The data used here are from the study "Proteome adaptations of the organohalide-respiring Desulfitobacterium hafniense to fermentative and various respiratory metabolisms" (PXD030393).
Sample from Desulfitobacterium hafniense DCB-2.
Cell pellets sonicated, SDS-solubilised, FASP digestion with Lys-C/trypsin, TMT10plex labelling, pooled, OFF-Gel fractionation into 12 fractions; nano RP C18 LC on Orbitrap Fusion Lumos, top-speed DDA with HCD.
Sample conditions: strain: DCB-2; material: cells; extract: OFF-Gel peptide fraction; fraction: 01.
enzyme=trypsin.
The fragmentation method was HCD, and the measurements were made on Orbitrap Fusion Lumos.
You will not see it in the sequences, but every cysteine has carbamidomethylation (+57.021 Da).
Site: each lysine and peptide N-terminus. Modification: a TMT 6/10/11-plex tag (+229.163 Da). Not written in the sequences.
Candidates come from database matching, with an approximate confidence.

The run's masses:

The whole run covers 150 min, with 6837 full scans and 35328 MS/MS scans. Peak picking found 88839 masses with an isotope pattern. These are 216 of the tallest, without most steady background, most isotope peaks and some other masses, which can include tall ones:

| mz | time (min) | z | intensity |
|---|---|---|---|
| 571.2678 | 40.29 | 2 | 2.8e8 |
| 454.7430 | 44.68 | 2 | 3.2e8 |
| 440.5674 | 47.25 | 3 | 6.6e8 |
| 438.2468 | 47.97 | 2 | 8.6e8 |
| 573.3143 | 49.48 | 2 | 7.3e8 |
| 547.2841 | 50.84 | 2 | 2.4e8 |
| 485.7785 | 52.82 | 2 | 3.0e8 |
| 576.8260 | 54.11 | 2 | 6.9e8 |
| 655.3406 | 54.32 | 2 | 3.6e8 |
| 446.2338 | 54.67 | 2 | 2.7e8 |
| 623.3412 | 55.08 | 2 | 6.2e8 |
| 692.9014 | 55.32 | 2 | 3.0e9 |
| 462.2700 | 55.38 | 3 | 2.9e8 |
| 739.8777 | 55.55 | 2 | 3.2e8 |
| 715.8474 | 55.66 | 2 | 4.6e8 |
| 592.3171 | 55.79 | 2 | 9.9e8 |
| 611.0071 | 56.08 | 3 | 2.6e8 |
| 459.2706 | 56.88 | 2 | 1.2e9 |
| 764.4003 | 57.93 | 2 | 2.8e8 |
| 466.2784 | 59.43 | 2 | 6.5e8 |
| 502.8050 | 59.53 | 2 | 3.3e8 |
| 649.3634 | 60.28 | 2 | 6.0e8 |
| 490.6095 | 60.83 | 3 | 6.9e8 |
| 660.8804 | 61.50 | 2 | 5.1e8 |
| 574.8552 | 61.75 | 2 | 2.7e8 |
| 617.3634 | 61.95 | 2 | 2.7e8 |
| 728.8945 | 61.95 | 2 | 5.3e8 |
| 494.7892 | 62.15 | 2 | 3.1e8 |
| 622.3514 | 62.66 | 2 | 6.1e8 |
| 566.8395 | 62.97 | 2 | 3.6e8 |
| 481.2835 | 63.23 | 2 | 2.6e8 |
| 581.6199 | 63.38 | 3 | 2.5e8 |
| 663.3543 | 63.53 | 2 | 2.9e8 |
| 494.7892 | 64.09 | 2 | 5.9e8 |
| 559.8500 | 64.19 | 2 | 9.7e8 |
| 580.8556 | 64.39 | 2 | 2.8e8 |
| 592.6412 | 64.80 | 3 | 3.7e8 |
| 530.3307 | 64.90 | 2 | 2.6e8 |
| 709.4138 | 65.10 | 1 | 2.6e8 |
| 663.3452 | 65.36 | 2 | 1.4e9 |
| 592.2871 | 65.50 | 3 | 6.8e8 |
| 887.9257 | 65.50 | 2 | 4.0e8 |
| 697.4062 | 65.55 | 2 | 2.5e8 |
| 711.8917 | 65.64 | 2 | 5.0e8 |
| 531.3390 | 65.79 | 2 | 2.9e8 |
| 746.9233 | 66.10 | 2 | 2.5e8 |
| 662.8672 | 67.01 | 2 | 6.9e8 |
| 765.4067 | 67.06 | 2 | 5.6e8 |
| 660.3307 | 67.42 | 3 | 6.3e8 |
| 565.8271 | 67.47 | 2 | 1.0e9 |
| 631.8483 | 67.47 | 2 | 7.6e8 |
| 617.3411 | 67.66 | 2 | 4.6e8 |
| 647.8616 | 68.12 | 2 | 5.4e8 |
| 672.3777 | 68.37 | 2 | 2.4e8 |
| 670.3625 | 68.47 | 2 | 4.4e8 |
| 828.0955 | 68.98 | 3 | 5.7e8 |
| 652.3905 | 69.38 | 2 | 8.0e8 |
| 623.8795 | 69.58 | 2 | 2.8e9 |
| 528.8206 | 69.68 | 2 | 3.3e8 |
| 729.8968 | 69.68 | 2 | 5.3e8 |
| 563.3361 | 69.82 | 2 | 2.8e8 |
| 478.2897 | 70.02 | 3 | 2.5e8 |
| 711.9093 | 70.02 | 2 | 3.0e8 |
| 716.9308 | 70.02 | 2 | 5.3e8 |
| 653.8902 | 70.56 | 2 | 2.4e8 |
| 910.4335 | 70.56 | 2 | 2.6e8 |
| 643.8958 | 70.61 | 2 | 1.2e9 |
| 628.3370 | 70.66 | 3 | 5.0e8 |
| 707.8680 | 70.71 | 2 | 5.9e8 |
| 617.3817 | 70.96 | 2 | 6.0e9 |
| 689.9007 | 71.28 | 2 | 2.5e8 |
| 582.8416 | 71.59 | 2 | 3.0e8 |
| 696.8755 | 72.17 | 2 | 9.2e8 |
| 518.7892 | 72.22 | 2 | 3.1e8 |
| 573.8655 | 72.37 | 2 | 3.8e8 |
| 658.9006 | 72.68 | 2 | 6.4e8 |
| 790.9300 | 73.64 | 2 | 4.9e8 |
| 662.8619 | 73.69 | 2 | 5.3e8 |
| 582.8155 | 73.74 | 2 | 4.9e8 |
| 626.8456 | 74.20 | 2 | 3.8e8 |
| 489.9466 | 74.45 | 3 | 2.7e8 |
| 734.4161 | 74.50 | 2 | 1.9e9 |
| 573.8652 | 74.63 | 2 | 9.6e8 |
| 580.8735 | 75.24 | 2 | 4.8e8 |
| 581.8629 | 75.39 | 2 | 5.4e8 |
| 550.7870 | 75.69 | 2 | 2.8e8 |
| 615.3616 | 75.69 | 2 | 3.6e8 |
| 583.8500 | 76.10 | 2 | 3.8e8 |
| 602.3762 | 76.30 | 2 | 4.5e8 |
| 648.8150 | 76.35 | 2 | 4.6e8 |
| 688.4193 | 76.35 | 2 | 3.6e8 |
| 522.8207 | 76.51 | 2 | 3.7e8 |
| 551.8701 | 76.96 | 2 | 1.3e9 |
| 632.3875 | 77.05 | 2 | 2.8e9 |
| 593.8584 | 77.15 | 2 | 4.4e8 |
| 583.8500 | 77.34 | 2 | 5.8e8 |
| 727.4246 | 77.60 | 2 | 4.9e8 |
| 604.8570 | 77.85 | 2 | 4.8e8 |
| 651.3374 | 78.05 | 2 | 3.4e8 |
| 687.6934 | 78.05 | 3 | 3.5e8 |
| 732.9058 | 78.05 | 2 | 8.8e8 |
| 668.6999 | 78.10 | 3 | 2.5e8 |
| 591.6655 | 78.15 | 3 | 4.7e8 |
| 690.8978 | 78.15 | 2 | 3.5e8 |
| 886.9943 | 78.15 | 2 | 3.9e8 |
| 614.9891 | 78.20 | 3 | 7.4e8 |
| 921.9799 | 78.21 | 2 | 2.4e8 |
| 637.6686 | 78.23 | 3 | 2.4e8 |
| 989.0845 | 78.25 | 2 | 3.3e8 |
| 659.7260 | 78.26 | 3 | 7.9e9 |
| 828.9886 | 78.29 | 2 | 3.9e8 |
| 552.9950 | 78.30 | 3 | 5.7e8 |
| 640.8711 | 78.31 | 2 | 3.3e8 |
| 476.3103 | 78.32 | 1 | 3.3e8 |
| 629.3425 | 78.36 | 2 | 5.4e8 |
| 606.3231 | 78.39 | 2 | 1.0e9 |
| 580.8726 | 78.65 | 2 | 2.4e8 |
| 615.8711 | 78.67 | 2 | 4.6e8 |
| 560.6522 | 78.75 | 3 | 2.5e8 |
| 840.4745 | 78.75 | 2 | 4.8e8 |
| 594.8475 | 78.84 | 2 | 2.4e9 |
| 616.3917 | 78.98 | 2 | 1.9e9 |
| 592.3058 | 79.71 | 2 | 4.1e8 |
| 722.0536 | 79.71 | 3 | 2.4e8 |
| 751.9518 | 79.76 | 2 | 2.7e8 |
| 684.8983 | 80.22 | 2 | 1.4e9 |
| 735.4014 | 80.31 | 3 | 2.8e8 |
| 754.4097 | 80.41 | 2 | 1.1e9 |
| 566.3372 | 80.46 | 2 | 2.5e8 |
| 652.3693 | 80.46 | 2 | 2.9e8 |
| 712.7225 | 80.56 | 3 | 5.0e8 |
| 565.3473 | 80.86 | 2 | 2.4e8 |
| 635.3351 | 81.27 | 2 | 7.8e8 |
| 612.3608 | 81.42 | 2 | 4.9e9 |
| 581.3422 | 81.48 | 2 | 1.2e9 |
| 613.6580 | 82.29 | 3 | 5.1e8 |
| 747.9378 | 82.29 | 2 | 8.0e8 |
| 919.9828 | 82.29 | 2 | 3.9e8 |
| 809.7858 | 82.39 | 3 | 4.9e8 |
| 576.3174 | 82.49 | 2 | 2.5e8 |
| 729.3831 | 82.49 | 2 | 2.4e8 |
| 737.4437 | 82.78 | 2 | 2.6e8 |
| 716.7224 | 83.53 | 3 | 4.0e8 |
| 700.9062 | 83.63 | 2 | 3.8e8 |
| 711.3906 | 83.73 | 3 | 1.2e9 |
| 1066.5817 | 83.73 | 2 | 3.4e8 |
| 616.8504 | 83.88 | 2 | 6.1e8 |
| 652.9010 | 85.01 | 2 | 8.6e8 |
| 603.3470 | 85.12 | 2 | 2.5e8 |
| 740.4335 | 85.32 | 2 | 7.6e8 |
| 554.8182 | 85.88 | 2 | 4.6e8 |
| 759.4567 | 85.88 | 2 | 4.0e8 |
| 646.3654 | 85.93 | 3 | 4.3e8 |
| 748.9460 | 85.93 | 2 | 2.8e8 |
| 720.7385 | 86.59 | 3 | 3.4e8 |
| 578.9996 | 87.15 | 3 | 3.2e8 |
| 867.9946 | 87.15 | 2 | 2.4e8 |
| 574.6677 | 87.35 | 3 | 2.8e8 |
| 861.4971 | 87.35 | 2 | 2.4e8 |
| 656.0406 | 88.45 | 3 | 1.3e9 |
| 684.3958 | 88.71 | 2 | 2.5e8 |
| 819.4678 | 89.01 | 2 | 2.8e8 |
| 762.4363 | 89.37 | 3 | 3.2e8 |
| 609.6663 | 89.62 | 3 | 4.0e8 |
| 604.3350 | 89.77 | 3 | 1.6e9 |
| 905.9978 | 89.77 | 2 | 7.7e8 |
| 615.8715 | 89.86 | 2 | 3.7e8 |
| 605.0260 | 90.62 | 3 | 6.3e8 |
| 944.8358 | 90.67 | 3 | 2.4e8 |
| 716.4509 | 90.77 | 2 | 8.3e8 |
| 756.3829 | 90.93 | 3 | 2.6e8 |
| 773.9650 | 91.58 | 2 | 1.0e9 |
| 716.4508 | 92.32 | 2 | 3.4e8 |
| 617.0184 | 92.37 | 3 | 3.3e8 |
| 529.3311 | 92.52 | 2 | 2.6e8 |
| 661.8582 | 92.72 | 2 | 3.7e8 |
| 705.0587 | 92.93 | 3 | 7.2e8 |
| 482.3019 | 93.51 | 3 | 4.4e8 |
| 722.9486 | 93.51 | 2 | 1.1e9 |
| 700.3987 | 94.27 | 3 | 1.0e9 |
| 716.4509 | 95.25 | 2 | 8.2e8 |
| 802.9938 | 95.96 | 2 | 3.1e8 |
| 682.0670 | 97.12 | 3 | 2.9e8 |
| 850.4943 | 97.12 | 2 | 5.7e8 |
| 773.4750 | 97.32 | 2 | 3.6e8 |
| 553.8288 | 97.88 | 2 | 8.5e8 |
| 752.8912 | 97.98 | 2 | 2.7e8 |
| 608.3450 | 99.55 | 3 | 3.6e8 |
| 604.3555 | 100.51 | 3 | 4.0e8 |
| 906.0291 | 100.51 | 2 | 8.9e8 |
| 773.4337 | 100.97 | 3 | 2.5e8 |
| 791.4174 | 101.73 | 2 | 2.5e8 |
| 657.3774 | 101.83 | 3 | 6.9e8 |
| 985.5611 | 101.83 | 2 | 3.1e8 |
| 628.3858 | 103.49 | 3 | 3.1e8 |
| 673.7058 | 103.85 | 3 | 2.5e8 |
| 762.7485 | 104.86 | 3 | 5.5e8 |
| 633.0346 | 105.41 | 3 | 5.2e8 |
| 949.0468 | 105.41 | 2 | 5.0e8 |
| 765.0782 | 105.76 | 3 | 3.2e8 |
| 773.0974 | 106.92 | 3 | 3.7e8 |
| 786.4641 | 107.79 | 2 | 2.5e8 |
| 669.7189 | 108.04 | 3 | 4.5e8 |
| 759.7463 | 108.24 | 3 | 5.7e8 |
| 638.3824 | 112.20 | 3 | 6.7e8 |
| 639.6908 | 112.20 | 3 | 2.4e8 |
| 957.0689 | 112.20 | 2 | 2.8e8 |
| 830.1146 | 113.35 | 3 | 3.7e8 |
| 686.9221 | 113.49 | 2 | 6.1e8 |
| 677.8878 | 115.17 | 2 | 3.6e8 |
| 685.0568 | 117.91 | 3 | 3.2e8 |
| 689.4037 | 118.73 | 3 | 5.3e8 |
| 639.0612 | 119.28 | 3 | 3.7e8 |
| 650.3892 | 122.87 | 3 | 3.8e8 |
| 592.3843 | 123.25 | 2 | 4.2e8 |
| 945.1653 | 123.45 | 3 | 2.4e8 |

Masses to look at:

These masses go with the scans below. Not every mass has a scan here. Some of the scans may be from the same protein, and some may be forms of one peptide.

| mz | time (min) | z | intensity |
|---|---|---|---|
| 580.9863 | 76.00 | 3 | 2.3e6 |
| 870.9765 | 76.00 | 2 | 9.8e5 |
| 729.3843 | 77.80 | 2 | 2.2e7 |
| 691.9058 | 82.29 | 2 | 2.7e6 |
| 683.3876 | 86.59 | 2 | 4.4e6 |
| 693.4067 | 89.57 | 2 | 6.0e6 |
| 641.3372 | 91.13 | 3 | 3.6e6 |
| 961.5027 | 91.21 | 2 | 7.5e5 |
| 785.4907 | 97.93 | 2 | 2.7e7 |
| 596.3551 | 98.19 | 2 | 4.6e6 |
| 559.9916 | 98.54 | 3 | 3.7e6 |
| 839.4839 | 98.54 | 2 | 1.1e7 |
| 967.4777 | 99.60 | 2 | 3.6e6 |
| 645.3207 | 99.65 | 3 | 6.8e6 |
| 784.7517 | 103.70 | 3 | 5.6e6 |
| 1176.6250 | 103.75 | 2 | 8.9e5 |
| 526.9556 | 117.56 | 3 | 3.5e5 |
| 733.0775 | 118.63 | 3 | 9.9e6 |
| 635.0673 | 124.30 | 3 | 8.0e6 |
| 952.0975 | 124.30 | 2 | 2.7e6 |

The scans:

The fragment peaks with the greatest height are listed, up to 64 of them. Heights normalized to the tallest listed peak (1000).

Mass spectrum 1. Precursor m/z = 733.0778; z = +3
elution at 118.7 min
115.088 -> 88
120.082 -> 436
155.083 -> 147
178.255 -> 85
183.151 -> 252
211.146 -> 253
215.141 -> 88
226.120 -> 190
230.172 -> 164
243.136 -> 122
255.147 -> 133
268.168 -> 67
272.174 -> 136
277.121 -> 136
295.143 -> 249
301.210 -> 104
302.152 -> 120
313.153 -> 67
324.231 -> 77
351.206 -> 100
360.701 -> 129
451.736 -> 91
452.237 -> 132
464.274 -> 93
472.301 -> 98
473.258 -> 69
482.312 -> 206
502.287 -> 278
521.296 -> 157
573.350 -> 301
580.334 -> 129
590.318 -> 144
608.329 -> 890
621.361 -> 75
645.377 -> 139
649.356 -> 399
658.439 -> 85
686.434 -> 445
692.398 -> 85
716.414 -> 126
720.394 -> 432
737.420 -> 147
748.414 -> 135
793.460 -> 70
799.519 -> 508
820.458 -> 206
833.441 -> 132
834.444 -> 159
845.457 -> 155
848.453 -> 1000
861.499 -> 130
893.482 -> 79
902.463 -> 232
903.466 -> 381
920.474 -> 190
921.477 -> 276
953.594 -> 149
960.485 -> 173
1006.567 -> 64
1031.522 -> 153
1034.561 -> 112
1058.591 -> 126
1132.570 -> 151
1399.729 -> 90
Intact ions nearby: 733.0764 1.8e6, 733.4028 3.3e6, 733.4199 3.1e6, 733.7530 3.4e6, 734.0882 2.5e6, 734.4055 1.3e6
Sequence: LFEELLTAEEGTSATK
Probability correct: 60%
Lower-ranked matches: another sequence or form (confidence 40%)
Protein: Polysaccharide biosynthesis protein CapD (Dhaf_4505, B8FWK8), if the peptide is right
Fragment assignments: 120.08 imm(F); 230.17 whole tag; 748.41 b4; 793.46 y6; 845.46 y14-18^2; 861.50 b5
Another precursor seems to contribute: LETILPGLTADEAYPIPR, 3+, precursor 733.42. Ions: 272.17 y2; 482.31 y4; 716.41 y6; 960.49 y8; 1031.52 y9; 1132.57 y10; 1399.73 y13

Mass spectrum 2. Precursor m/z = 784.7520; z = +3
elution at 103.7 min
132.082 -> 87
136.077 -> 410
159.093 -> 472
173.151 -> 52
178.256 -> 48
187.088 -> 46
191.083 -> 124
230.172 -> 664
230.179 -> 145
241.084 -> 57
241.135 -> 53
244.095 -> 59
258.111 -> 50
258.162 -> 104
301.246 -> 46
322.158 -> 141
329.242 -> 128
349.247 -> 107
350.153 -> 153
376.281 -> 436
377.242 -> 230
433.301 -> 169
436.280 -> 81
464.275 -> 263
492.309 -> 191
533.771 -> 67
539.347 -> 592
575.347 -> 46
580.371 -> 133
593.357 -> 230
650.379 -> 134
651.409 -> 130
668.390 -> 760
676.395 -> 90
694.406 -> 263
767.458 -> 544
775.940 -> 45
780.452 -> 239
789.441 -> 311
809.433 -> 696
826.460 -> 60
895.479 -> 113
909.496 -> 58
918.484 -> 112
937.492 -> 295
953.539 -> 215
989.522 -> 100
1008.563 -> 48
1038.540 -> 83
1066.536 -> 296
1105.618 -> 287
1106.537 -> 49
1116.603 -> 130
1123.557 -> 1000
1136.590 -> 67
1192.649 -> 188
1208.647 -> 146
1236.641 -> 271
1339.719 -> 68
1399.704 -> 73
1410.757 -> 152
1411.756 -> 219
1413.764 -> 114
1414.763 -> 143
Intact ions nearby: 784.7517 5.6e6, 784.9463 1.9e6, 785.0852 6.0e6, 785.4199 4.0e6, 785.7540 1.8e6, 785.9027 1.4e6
Sequence: VYTTDQEGIYWVEYK
Probability correct: 99%
Protein: Phosphoribosylaminoimidazole-succinocarboxamide synthase (purC, B8FP01)
Fragment assignments: 136.08 imm(Y); 159.09 imm(W); 230.17 whole tag; 244.10 int. DQ; 258.11 int. QE; 301.25 a1; 322.16 int. YW-28; 329.24 b1; 350.15 int. YW; 376.28 y1; 492.31 b2; 539.35 y2; 575.35 b3-18; 593.36 b3; 650.38 y3-18; 668.39 y3; 676.40 b4-18; 694.41 b4; 767.46 y4; 809.43 b5; 909.50 a6; 937.49 b6; 953.54 y5; 1038.54 a7; 1066.54 b7; 1106.54 b8-17; 1116.60 y6; 1123.56 b8; 1208.65 a9; 1236.64 b9; 1399.70 b10

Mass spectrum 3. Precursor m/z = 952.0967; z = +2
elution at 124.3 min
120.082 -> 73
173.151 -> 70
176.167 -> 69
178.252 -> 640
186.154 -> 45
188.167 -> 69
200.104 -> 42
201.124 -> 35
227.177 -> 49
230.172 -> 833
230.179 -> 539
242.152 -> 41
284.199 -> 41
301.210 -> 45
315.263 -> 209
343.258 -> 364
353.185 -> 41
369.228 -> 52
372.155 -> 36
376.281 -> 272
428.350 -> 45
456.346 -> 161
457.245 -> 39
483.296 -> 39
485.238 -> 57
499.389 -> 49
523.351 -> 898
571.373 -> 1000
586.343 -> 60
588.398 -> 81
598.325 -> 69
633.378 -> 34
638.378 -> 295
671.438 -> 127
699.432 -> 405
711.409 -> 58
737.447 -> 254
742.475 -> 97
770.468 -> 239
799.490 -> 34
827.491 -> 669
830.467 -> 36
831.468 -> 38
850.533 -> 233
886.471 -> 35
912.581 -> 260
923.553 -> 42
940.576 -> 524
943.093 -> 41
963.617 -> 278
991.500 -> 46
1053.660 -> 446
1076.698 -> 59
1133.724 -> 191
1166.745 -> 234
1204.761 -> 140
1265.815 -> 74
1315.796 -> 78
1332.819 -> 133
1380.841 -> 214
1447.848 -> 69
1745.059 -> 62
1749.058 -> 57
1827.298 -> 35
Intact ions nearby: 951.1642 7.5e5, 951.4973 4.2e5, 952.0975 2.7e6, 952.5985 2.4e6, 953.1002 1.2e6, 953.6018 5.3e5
Sequence: ILDQAGIILVDFK
Probability correct: 99%
Protein: Phosphoribosylaminoimidazole-succinocarboxamide synthase (purC, B8FP01)
Fragment assignments: 120.08 imm(F); 200.10 int. QA; 227.18 int. II; 230.17 whole tag; 242.15 int. AGI; 284.20 int. GII; 315.26 a1; 343.26 b1; 372.16 int. DQAG; 376.28 y1; 428.35 a2; 456.35 b2; 523.35 y2; 571.37 b3; 638.38 y3; 671.44 a4; 699.43 b4; 737.45 y4; 742.48 a5; 770.47 b5; 799.49 a6; 827.49 b6; 850.53 y5; 912.58 a7; 923.55 b7-17; 940.58 b7; 943.09 precursor-18^2; 963.62 y6; 1053.66 b8; 1076.70 y7; 1133.72 y8; 1166.75 b9; 1204.76 y9; 1265.82 b10; 1315.80 y10-17; 1332.82 y10; 1380.84 b11; 1447.85 y11

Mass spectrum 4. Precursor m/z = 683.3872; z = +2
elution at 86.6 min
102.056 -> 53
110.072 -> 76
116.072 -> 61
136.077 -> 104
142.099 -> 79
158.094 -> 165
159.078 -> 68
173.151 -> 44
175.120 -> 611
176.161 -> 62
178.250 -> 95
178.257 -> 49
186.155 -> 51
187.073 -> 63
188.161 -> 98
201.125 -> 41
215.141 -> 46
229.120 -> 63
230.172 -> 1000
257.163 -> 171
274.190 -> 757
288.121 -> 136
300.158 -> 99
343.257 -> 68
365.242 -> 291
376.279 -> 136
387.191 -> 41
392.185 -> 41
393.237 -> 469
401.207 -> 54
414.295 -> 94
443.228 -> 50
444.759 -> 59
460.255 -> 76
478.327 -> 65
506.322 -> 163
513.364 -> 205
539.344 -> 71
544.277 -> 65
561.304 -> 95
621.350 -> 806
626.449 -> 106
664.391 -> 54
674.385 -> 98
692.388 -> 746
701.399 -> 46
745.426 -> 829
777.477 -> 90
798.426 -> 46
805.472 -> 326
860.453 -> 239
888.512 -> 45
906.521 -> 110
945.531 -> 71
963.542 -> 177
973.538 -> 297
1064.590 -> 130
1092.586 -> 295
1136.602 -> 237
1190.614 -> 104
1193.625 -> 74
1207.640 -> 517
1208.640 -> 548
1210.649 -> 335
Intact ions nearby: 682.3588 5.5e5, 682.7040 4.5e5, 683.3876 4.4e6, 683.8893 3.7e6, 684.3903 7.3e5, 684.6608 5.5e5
Sequence: YIDAITGEVR
Probability correct: 99%
Protein: YcdC (Dhaf_1808, B8FQG2)
Fragment assignments: 102.06 imm(E); 136.08 imm(Y); 158.09 y1-17; 159.08 int. TG; 175.12 y1; 187.07 int. DA; 201.13 int. ID-28; 215.14 int. IT; 229.12 int. ID; 230.17 whole tag; 257.16 y2-17; 274.19 y2; 288.12 int. TGE; 300.16 int. IDA; 365.24 a1; 387.19 int. TGEV; 393.24 b1; 401.21 int. DAIT; 443.23 y4-17; 460.26 y4; 478.33 a2; 506.32 b2; 544.28 y5-17; 561.30 y5; 621.35 b3; 664.39 a4; 674.39 y6; 692.39 b4; 745.43 y7; 777.48 a5; 805.47 b5; 860.45 y8; 888.51 b6-18; 906.52 b6; 945.53 b7-18; 963.54 b7; 973.54 y9; 1064.59 a8; 1092.59 b8

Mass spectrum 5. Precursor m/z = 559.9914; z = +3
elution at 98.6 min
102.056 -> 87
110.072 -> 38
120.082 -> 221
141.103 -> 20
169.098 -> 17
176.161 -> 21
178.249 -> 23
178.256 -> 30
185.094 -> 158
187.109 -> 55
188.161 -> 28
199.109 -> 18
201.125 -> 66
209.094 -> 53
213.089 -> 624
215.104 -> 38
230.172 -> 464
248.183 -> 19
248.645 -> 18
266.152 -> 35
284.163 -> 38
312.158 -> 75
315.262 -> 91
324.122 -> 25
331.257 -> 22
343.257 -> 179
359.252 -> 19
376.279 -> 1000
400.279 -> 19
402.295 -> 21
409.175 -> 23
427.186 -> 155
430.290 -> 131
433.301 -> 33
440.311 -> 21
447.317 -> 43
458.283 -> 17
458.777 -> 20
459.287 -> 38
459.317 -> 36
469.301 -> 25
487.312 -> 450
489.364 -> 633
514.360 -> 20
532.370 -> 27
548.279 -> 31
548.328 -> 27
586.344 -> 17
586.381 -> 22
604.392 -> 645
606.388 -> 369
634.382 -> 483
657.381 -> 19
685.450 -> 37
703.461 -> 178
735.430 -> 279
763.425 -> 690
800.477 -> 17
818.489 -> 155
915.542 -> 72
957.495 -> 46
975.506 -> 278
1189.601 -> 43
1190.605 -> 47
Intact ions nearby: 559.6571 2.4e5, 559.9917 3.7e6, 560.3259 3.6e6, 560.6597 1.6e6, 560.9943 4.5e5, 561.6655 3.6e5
Sequence: LSGFEPDVDIK
Probability correct: 99%
Protein: Polysaccharide biosynthesis protein CapD (Dhaf_4505, B8FWK8)
Fragment assignments: 102.06 imm(E); 120.08 imm(F); 185.09 int. PD-28; 187.11 int. DV-28; 213.09 int. PD; 215.10 int. DV; 230.17 whole tag; 312.16 int. PDV; 315.26 a1; 343.26 b1; 359.25 y1-17; 376.28 y1; 402.30 a2; 427.19 int. PDVD; 430.29 b2; 459.32 a3; 469.30 b3-18; 487.31 b3; 489.36 y2; 586.38 y3-18; 604.39 y3; 606.39 a4; 634.38 b4; 685.45 y4-18; 703.46 y4; 735.43 a5; 763.43 b5; 800.48 y5-18; 818.49 y5; 915.54 y6; 957.50 b7-18; 975.51 b7; 1189.60 b9; 1190.61 b9+i

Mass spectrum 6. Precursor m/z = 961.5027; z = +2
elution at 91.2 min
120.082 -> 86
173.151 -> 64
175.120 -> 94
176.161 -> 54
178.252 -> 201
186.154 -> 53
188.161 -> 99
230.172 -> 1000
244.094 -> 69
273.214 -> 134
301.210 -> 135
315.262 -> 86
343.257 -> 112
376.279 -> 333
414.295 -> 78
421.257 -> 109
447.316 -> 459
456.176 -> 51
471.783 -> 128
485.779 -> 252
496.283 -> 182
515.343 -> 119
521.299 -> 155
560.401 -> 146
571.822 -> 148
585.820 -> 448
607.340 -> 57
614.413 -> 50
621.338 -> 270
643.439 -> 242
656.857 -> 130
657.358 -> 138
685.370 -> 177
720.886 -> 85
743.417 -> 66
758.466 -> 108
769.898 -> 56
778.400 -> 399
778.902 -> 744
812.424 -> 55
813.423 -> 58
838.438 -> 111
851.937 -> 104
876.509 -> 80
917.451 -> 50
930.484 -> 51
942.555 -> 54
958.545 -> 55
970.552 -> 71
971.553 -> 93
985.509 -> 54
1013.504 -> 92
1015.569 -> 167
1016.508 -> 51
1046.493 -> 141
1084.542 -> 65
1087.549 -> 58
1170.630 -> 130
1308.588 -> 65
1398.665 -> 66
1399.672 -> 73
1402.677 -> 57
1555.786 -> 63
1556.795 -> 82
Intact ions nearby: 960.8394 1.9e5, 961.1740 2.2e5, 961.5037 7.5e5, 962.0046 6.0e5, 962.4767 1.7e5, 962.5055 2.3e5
Sequence: IATVFDENGNLTNER
Probability correct: 90%
Protein: NADPH-dependent FMN reductase (Dhaf_2303, B8FTA0)
Fragment assignments: 120.08 imm(F); 175.12 y1; 230.17 whole tag; 315.26 a1; 343.26 b1; 414.30 b2; 515.34 b3; 614.41 b4; 876.51 b6; 917.45 y8; 1046.49 y9; 1308.59 y11

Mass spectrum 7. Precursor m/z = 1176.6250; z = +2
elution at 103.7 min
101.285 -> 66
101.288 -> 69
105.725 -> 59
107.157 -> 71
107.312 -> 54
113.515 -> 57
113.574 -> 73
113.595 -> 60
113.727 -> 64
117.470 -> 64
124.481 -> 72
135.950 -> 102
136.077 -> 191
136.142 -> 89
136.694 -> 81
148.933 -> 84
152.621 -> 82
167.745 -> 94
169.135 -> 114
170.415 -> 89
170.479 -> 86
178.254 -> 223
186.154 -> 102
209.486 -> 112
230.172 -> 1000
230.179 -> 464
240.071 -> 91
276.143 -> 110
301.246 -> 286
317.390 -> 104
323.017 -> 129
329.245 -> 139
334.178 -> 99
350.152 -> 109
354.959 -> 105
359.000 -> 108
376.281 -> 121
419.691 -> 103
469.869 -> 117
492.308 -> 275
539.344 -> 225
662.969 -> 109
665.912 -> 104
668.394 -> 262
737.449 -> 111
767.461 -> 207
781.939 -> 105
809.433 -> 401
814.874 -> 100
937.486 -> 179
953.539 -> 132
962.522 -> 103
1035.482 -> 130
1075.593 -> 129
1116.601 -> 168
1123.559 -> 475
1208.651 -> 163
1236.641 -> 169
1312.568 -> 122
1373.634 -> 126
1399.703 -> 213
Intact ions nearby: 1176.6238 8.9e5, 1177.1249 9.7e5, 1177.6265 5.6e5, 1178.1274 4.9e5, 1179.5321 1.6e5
The same neutral mass as scan 2, in a different charge state and at about the same time. Shared peaks include that scan's b9, b10, y1, y2, y3, y4, y5 and y6.
Sequence: VYTTDQEGIYWVEYK
Probability correct: 99%
Protein: Phosphoribosylaminoimidazole-succinocarboxamide synthase (purC, B8FP01)
Fragment assignments: 136.08 imm(Y); 230.17 whole tag; 301.25 a1; 329.25 b1; 334.18 int. GIY; 376.28 y1; 492.31 b2; 539.34 y2; 668.39 y3; 767.46 y4; 809.43 b5; 937.49 b6; 953.54 y5; 1116.60 y6; 1123.56 b8; 1208.65 a9; 1236.64 b9; 1399.70 b10

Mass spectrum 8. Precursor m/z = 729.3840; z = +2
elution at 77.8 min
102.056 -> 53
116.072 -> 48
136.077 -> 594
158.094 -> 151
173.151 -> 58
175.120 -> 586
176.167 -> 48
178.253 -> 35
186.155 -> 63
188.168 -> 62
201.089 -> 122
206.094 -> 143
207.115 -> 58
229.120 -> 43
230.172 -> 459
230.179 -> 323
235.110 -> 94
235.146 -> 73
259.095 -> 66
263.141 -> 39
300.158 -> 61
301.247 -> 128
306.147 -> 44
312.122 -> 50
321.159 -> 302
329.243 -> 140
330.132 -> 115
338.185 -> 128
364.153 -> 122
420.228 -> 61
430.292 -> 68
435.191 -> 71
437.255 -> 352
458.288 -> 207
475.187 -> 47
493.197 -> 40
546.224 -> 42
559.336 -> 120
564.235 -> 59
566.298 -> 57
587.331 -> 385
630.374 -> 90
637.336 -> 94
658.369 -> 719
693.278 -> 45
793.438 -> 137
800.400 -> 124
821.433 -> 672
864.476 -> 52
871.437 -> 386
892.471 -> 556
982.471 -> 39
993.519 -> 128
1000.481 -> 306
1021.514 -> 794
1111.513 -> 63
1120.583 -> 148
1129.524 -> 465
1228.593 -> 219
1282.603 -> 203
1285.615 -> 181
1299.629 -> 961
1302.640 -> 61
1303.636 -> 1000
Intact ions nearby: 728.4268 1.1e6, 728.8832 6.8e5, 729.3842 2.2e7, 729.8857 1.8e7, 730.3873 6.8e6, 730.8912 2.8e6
Sequence: VEEAYAEVYR
Probability correct: 99%
Protein: Phosphoribosylaminoimidazole-succinocarboxamide synthase (purC, B8FP01)
Fragment assignments: 102.06 imm(E); 136.08 imm(Y); 158.09 y1-17; 175.12 y1; 201.09 int. EA; 207.12 int. AY-28; 229.12 int. EV; 230.17 whole tag; 235.11 int. AY; 235.15 int. VY-28; 259.10 int. EE; 263.14 int. VY; 300.16 int. AEV; 301.25 a1; 306.15 int. AYA; 312.12 int. EEA-18; 321.16 y2-17; 329.24 b1; 330.13 int. EEA; 338.19 y2; 364.15 int. EAY; 420.23 y3-17; 430.29 a2; 435.19 int. EAYA; 437.26 y3; 458.29 b2; 493.20 int. EEAY; 559.34 a3; 566.30 y4; 587.33 b3; 630.37 a4; 637.34 y5; 658.37 b4; 793.44 a5; 800.40 y6; 821.43 b5; 864.48 a6; 871.44 y7; 892.47 b6; 982.47 y8-18; 993.52 a7; 1000.48 y8; 1021.51 b7; 1111.51 y9-18; 1120.58 b8; 1129.52 y9

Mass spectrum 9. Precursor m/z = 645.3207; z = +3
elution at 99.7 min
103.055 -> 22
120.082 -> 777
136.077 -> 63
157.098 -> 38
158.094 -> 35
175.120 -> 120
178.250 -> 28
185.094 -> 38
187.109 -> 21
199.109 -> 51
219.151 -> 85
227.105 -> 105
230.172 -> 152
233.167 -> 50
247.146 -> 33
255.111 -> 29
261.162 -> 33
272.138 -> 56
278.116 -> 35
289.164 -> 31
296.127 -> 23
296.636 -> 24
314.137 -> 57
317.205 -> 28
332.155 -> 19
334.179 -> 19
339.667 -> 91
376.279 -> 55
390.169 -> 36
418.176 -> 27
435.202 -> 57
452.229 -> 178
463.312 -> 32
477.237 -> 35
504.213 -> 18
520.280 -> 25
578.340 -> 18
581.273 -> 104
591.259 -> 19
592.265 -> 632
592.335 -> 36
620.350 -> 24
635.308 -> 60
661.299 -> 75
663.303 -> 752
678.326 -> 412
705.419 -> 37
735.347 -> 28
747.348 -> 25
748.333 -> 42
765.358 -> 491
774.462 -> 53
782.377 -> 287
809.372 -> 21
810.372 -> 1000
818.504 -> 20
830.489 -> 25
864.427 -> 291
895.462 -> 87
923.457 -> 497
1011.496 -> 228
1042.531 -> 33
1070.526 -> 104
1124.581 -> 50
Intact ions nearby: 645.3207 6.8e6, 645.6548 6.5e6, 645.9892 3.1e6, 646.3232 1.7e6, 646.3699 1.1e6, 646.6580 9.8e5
Sequence: SCDAFLFVSPEYNR
Probability correct: 99%
Protein: NADPH-dependent FMN reductase (Dhaf_2303, B8FTA0)
Fragment assignments: 120.08 imm(F); 136.08 imm(Y); 157.10 int. SP-28; 158.09 y1-17; 175.12 y1; 185.09 int. SP; 187.11 int. VS; 199.11 int. PE-28; 219.15 int. FV-28; 227.11 int. PE; 230.17 whole tag; 233.17 int. FL-28; 247.15 int. FV; 261.16 int. FL; 272.14 y2-17; 278.12 int. YN; 289.16 y2; 296.13 int. SPE-18; 314.14 int. SPE; 317.21 b1; 334.18 int. FVS; 339.67 y5^2; 390.17 int. PEY; 435.20 y3-17; 452.23 y3; 477.24 b2; 504.21 int. PEYN; 581.27 y4; 592.27 b3; 635.31 a4; 661.30 y5-17; 663.30 b4; 678.33 y5; 747.35 y6-18; 748.33 y6-17; 765.36 y6; 782.38 a5; 809.37 y13^2; 810.37 b5; 864.43 y7; 895.46 a6; 923.46 b6; 1011.50 y8; 1042.53 a7; 1070.53 b7; 1124.58 y9

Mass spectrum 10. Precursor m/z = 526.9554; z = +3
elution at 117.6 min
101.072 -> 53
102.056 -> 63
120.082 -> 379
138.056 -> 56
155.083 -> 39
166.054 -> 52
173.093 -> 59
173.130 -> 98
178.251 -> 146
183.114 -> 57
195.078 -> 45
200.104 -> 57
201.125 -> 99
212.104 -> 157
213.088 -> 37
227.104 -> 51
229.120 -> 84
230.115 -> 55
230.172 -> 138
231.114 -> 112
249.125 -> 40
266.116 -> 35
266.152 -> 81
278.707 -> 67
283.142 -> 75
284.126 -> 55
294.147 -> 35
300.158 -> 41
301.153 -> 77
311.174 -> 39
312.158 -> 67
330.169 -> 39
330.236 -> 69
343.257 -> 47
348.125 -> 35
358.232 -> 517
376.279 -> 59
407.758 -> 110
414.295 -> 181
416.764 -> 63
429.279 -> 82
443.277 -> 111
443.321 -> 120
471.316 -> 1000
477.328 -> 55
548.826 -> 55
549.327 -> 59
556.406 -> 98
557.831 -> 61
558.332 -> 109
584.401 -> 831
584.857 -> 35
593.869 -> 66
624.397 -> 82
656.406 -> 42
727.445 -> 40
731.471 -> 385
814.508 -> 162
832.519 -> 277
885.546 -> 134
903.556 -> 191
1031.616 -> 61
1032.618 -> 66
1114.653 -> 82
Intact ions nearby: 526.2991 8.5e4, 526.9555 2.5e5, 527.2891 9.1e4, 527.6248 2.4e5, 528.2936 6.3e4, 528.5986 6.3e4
Sequence: unknown

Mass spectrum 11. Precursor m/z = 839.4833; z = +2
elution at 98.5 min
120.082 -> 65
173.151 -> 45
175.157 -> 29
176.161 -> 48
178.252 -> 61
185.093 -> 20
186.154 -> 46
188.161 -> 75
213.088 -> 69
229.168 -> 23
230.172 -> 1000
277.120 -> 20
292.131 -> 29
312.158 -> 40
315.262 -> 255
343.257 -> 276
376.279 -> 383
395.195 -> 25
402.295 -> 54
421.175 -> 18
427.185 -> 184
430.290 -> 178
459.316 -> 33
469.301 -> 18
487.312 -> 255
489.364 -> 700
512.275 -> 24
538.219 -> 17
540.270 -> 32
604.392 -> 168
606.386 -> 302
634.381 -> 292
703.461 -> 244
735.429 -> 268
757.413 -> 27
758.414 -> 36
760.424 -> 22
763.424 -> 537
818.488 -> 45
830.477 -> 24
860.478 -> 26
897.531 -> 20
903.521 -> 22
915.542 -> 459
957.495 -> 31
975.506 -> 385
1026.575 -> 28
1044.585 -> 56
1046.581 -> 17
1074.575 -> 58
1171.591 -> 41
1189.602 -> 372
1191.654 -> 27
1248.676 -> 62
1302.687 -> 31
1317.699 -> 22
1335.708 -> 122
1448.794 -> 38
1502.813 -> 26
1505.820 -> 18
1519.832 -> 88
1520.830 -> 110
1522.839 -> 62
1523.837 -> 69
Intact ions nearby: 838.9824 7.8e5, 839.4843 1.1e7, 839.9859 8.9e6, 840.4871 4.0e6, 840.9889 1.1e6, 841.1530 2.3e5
Same neutral mass as scan 5, at another charge and at about the same time. Recurring here: that scan's b7, b9, y1, y2, y3, y4, y5 and y6.
Sequence: LSGFEPDVDIK
Probability correct: 99%
Protein: Polysaccharide biosynthesis protein CapD (Dhaf_4505, B8FWK8)
Fragment assignments: 120.08 imm(F); 185.09 int. PD-28; 213.09 int. PD; 230.17 whole tag; 277.12 int. FE; 292.13 int. SGF; 312.16 int. PDV; 315.26 a1; 343.26 b1; 376.28 y1; 402.30 a2; 421.18 int. SGFE; 427.19 int. PDVD; 430.29 b2; 459.32 a3; 469.30 b3-18; 487.31 b3; 489.36 y2; 540.27 int. PDVDI; 604.39 y3; 606.39 a4; 634.38 b4; 703.46 y4; 735.43 a5; 763.42 b5; 818.49 y5; 830.48 precursor-18^2; 860.48 b6; 897.53 y6-18; 915.54 y6; 957.50 b7-18; 975.51 b7; 1026.58 y7-18; 1044.59 y7; 1046.58 a8; 1074.58 b8; 1171.59 b9-18; 1189.60 b9; 1191.65 y8; 1248.68 y9; 1302.69 b10; 1317.70 y10-18; 1335.71 y10

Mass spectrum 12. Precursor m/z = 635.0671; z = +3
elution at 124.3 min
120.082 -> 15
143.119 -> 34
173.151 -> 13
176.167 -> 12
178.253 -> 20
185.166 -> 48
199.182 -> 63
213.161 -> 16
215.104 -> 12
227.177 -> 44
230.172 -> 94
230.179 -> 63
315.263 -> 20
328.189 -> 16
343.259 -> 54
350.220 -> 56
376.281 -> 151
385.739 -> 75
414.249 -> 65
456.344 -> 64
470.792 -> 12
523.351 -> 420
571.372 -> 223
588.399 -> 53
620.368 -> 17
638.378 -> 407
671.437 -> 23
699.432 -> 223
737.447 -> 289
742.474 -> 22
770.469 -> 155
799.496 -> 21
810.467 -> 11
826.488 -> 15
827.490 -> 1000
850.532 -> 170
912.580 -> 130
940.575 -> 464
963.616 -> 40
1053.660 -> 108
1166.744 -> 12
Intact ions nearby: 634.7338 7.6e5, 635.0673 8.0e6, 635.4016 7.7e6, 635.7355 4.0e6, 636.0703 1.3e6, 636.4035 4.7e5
The same neutral mass as scan 3, at another charge and at about the same time. Shared peaks include scan 3's b8, b9, y1, y2, y3, y4, y5 and y6.
Sequence: ILDQAGIILVDFK
Probability correct: 99%
Protein: Phosphoribosylaminoimidazole-succinocarboxamide synthase (purC, B8FP01)
Fragment assignments: 120.08 imm(F); 185.17 int. LV-28; 199.18 int. II-28; 213.16 int. LV; 215.10 int. VD; 227.18 int. II; 230.17 whole tag; 315.26 a1; 328.19 int. LVD; 343.26 b1; 376.28 y1; 456.34 b2; 523.35 y2; 571.37 b3; 620.37 y3-18; 638.38 y3; 671.44 a4; 699.43 b4; 737.45 y4; 742.47 a5; 770.47 b5; 799.50 a6; 810.47 b6-17; 827.49 b6; 850.53 y5; 912.58 a7; 940.58 b7; 963.62 y6; 1053.66 b8; 1166.74 b9

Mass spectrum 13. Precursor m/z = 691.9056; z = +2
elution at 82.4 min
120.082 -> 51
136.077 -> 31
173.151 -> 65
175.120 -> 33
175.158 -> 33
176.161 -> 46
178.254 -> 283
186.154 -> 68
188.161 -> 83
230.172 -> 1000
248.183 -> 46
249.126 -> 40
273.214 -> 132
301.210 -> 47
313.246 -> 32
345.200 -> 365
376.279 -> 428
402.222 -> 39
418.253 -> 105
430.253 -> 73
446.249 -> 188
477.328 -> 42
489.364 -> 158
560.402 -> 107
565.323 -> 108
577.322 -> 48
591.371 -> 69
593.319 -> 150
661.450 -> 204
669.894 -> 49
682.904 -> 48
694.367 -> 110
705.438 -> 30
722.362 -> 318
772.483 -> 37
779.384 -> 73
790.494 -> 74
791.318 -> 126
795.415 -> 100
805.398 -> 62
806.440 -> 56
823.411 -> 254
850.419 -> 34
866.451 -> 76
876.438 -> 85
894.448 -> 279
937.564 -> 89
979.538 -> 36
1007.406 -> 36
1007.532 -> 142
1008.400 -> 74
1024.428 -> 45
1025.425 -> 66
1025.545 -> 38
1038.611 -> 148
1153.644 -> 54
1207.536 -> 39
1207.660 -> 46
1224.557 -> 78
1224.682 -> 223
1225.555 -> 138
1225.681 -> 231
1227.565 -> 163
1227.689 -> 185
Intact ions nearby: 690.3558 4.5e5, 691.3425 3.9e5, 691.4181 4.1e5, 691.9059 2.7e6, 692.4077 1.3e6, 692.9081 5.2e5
Sequence: DTFETALK
Probability correct: 99%
Protein: Transcriptional regulator, LysR family (Dhaf_1115, B8FZV1)
Fragment assignments: 120.08 imm(F); 230.17 whole tag; 249.13 int. TF; 345.20 b1; 376.28 y1; 418.25 a2; 446.25 b2; 489.36 y2; 560.40 y3; 565.32 a3; 593.32 b3; 661.45 y4; 682.90 precursor-18^2; 694.37 a4; 722.36 b4; 772.48 y5-18; 790.49 y5; 795.42 a5; 805.40 b5-18; 823.41 b5; 866.45 a6; 876.44 b6-18; 894.45 b6; 937.56 y6; 979.54 a7; 1007.53 b7; 1038.61 y7

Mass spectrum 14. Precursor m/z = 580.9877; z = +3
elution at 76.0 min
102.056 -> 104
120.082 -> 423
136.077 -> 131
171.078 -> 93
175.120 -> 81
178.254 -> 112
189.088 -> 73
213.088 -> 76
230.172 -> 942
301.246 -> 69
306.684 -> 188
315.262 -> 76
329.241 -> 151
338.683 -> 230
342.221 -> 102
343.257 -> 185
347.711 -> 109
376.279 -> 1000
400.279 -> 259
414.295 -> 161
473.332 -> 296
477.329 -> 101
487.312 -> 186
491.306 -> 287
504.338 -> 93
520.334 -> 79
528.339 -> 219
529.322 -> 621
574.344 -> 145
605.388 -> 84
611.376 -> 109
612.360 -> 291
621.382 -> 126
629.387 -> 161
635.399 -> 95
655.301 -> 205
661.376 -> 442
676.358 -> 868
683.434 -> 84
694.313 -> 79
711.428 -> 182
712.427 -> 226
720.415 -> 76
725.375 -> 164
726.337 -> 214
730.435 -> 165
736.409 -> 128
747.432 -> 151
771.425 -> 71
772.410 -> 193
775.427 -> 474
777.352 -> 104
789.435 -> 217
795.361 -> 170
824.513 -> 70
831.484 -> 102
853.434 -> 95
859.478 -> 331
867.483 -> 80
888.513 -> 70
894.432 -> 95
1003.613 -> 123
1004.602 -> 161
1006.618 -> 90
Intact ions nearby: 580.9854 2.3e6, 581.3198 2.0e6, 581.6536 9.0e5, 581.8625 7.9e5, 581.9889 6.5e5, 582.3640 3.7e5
Sequence: VAEM(ox)VIQSM(ox)DK
Probability correct: 99%
Protein: Polysaccharide biosynthesis protein CapD (Dhaf_4505, B8FWK8)
Fragment assignments: 102.06 imm(E); 230.17 whole tag; 301.25 a1; 329.24 b1; 376.28 y1; 400.28 b2; 491.31 y2; 529.32 b3; 574.34 y3-64; 612.36 b4-64; 661.38 y4-64; 676.36 b4; 711.43 b5-64; 725.38 y4; 747.43 a5; 775.43 b5; 789.44 y5-64; 824.51 b6-64; 853.43 y5; 888.51 b6

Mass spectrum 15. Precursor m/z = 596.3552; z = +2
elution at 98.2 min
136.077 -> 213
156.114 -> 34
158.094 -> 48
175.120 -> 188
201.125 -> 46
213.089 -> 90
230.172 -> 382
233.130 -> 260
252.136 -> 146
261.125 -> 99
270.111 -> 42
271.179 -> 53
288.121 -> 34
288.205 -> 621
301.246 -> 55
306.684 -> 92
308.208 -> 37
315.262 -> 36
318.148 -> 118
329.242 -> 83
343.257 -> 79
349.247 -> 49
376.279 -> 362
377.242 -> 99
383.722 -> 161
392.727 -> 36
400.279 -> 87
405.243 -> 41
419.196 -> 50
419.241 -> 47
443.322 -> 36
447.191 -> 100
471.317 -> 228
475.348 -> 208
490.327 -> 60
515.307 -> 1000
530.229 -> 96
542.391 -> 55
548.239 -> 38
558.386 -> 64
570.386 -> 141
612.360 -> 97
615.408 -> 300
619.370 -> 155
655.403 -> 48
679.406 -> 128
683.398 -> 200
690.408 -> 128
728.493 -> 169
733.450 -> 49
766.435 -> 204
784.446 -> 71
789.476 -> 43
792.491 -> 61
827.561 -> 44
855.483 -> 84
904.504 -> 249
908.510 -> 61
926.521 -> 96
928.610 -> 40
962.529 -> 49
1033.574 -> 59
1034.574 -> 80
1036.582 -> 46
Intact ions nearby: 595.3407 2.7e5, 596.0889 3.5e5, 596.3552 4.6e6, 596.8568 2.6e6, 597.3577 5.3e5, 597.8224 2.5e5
Sequence: FLEAVDLR
Probability correct: 99%
Protein: SAM-dependent methyltransferase (Dhaf_2731, B8FWE5)
Fragment assignments: 158.09 y1-17; 175.12 y1; 230.17 whole tag; 271.18 y2-17; 288.21 y2; 349.25 a1; 377.24 b1; 490.33 b2; 619.37 b3; 690.41 b4; 789.48 b5; 904.50 b6

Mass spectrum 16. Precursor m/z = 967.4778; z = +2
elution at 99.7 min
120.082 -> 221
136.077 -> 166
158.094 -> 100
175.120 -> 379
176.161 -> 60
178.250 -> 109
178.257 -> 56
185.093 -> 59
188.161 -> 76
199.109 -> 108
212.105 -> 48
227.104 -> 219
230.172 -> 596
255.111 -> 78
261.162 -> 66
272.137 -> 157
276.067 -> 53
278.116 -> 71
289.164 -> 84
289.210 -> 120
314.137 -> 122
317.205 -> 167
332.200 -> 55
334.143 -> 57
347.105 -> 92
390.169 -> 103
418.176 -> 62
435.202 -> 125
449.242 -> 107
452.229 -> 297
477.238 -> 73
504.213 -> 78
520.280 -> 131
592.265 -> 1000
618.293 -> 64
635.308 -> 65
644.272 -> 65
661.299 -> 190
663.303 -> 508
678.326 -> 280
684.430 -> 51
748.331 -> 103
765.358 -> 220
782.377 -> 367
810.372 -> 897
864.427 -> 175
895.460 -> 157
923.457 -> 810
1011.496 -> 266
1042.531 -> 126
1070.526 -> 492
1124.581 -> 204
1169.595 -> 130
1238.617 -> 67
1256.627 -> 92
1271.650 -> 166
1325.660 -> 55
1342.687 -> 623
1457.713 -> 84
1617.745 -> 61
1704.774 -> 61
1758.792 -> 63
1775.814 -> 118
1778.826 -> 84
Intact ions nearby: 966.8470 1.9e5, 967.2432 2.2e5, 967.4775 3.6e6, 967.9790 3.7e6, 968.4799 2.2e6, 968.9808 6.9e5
Same neutral mass as scan 9, at another charge and at about the same time. The peaks in common include scan 9's y1, y2, y3, y5, y6, y7, y8 and y9.
Sequence: SCDAFLFVSPEYNR
Probability correct: 99%
Protein: NADPH-dependent FMN reductase (Dhaf_2303, B8FTA0)
Fragment assignments: 120.08 imm(F); 136.08 imm(Y); 158.09 y1-17; 175.12 y1; 185.09 int. SP; 199.11 int. PE-28; 227.10 int. PE; 230.17 whole tag; 261.16 int. FL; 272.14 y2-17; 276.07 int. CD; 278.12 int. YN; 289.16 y2; 289.21 a1; 314.14 int. SPE; 317.21 b1; 332.20 int. AFL; 334.14 int. DAF; 347.11 int. CDA; 390.17 int. PEY; 435.20 y3-17; 449.24 a2; 452.23 y3; 477.24 b2; 504.21 int. PEYN; 592.27 b3; 635.31 a4; 661.30 y5-17; 663.30 b4; 678.33 y5; 748.33 y6-17; 765.36 y6; 782.38 a5; 810.37 b5; 864.43 y7; 895.46 a6; 923.46 b6; 1011.50 y8; 1042.53 a7; 1070.53 b7; 1124.58 y9; 1169.60 b8; 1238.62 b9-18; 1256.63 b9; 1271.65 y10; 1325.66 y11-17; 1342.69 y11; 1457.71 y12; 1617.75 y13

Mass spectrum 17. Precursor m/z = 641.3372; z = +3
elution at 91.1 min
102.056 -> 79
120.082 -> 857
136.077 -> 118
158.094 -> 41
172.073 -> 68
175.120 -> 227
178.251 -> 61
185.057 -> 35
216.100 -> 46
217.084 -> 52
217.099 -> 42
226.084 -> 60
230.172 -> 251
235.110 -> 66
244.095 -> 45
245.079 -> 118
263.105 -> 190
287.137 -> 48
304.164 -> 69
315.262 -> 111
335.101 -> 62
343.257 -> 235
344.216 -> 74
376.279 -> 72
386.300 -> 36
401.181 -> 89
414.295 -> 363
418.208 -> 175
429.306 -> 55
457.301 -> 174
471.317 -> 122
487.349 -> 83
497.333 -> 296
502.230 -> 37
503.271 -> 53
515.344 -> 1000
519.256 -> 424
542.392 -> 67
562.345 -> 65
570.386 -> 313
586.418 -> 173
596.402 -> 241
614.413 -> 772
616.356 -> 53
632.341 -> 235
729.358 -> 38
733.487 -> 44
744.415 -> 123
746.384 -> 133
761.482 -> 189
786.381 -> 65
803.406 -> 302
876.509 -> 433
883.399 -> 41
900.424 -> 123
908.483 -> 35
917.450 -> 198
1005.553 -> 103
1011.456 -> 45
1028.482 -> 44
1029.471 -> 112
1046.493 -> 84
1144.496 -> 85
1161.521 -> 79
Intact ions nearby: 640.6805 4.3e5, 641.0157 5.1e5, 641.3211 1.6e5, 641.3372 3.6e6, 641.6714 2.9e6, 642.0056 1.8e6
Same neutral mass as scan 6, at another charge and at about the same time. Recurring here: scan 6's b1, b2, b3, b4, b6, y1, y8 and y9.
Sequence: IATVFDENGNLTNER
Probability correct: 99%
Protein: NADPH-dependent FMN reductase (Dhaf_2303, B8FTA0)
Fragment assignments: 102.06 imm(E); 120.08 imm(F); 158.09 y1-17; 172.07 int. NG; 175.12 y1; 216.10 int. TN; 217.08 int. DE-28; 226.08 int. EN-18; 230.17 whole tag; 235.11 int. FD-28; 244.10 int. EN; 245.08 int. DE; 263.11 int. FD; 287.14 y2-17; 304.16 y2; 315.26 a1; 343.26 b1; 386.30 a2; 401.18 y3-17; 414.30 b2; 418.21 y3; 487.35 a3; 497.33 b3-18; 502.23 y4-17; 515.34 b3; 519.26 y4; 586.42 a4; 596.40 b4-18; 614.41 b4; 632.34 y5; 729.36 y6-17; 733.49 a5; 746.38 y6; 761.48 b5; 786.38 y7-17; 803.41 y7; 876.51 b6; 900.42 y8-17; 917.45 y8; 1005.55 b7; 1028.48 y9-18; 1029.47 y9-17; 1046.49 y9; 1144.50 y10-17; 1161.52 y10

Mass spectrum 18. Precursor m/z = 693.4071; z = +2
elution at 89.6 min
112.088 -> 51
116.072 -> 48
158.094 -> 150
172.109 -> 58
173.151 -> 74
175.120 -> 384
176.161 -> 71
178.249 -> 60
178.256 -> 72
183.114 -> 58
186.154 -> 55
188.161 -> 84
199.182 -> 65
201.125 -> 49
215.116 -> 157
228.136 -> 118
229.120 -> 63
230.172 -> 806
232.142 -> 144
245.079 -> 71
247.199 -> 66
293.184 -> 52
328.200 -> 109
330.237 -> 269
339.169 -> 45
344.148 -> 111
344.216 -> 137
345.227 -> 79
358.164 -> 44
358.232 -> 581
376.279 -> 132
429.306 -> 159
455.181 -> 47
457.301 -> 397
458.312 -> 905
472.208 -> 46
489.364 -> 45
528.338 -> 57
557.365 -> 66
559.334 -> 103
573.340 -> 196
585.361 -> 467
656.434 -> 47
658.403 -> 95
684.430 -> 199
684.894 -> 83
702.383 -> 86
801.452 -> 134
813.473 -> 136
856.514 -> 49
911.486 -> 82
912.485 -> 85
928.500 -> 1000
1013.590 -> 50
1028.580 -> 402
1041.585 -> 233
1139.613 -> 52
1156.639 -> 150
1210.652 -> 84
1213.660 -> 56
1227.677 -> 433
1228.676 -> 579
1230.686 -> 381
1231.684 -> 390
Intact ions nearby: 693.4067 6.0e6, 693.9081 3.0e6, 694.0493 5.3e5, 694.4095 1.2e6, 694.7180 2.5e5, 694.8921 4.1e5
Sequence: QVQVEDLLGR
Probability correct: 99%
Protein: Polysaccharide biosynthesis protein CapD (Dhaf_4505, B8FWK8)
Fragment assignments: 112.09 imm(R-17); 158.09 y1-17; 175.12 y1; 201.13 int. VE-28; 215.12 y2-17; 228.14 int. VQ; 229.12 int. VE; 230.17 whole tag; 232.14 y2; 245.08 int. ED; 328.20 y3-17; 330.24 a1; 344.15 int. VED; 345.23 y3; 358.16 int. EDL; 358.23 b1; 429.31 a2; 457.30 b2; 458.31 y4; 472.21 int. QVED; 557.37 a3; 573.34 y5; 585.36 b3; 656.43 a4; 684.43 b4; 684.89 precursor-17^2; 702.38 y6; 801.45 y7; 813.47 b5; 912.49 y8-17; 928.50 b6; 1013.59 a7; 1028.58 y9; 1041.59 b7

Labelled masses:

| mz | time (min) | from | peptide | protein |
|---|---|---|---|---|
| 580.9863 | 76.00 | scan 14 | VAEM(ox)VIQSM(ox)DK | Polysaccharide biosynthesis protein CapD (B8FWK8) |
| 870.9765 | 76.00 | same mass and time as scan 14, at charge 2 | VAEM(ox)VIQSM(ox)DK | Polysaccharide biosynthesis protein CapD (B8FWK8) |
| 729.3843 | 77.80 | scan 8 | VEEAYAEVYR | purC |
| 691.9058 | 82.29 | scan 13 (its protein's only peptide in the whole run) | DTFETALK | Transcriptional regulator, LysR family (B8FZV1) (rests on one peptide) |
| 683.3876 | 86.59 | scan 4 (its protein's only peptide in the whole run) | YIDAITGEVR | YcdC (B8FQG2) (rests on one peptide) |
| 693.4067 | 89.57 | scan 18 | QVQVEDLLGR | Polysaccharide biosynthesis protein CapD (B8FWK8) |
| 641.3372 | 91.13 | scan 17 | IATVFDENGNLTNER | NADPH-dependent FMN reductase (B8FTA0) |
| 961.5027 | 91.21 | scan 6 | IATVFDENGNLTNER | NADPH-dependent FMN reductase (B8FTA0) |
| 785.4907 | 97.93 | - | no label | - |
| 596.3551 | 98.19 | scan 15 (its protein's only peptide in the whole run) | FLEAVDLR | SAM-dependent methyltransferase (B8FWE5) (rests on one peptide) |
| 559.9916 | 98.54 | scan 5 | LSGFEPDVDIK | Polysaccharide biosynthesis protein CapD (B8FWK8) |
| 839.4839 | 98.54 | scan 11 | LSGFEPDVDIK | Polysaccharide biosynthesis protein CapD (B8FWK8) |
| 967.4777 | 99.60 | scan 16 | SCDAFLFVSPEYNR | NADPH-dependent FMN reductase (B8FTA0) |
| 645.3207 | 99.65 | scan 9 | SCDAFLFVSPEYNR | NADPH-dependent FMN reductase (B8FTA0) |
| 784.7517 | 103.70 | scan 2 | VYTTDQEGIYWVEYK | purC |
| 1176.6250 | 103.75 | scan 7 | VYTTDQEGIYWVEYK | purC |
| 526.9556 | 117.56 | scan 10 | no label | - |
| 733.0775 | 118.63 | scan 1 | LFEELLTAEEGTSATK (uncertain) | Polysaccharide biosynthesis protein CapD (B8FWK8), if the peptide is right |
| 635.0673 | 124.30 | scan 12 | ILDQAGIILVDFK | purC |
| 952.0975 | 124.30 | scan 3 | ILDQAGIILVDFK | purC |

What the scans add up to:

- Scans 2, 3, 7, 8 and 12: 3 peptides of Phosphoribosylaminoimidazole-succinocarboxamide synthase (purC, B8FP01). These scans cover residues 15-29, 165-177 and 221-230 of its 238 residues.
- Scans 5, 11, 14 and 18: 3 peptides of Polysaccharide biosynthesis protein CapD (Dhaf_4505, B8FWK8). These scans cover residues 249-258, 416-426 and 515-525 of its 610 residues. Scan 1 may belong here too.
- Scans 6, 9, 16 and 17: 2 peptides of NADPH-dependent FMN reductase (Dhaf_2303, B8FTA0). These scans cover residues 70-83 and 151-165 of its 187 residues.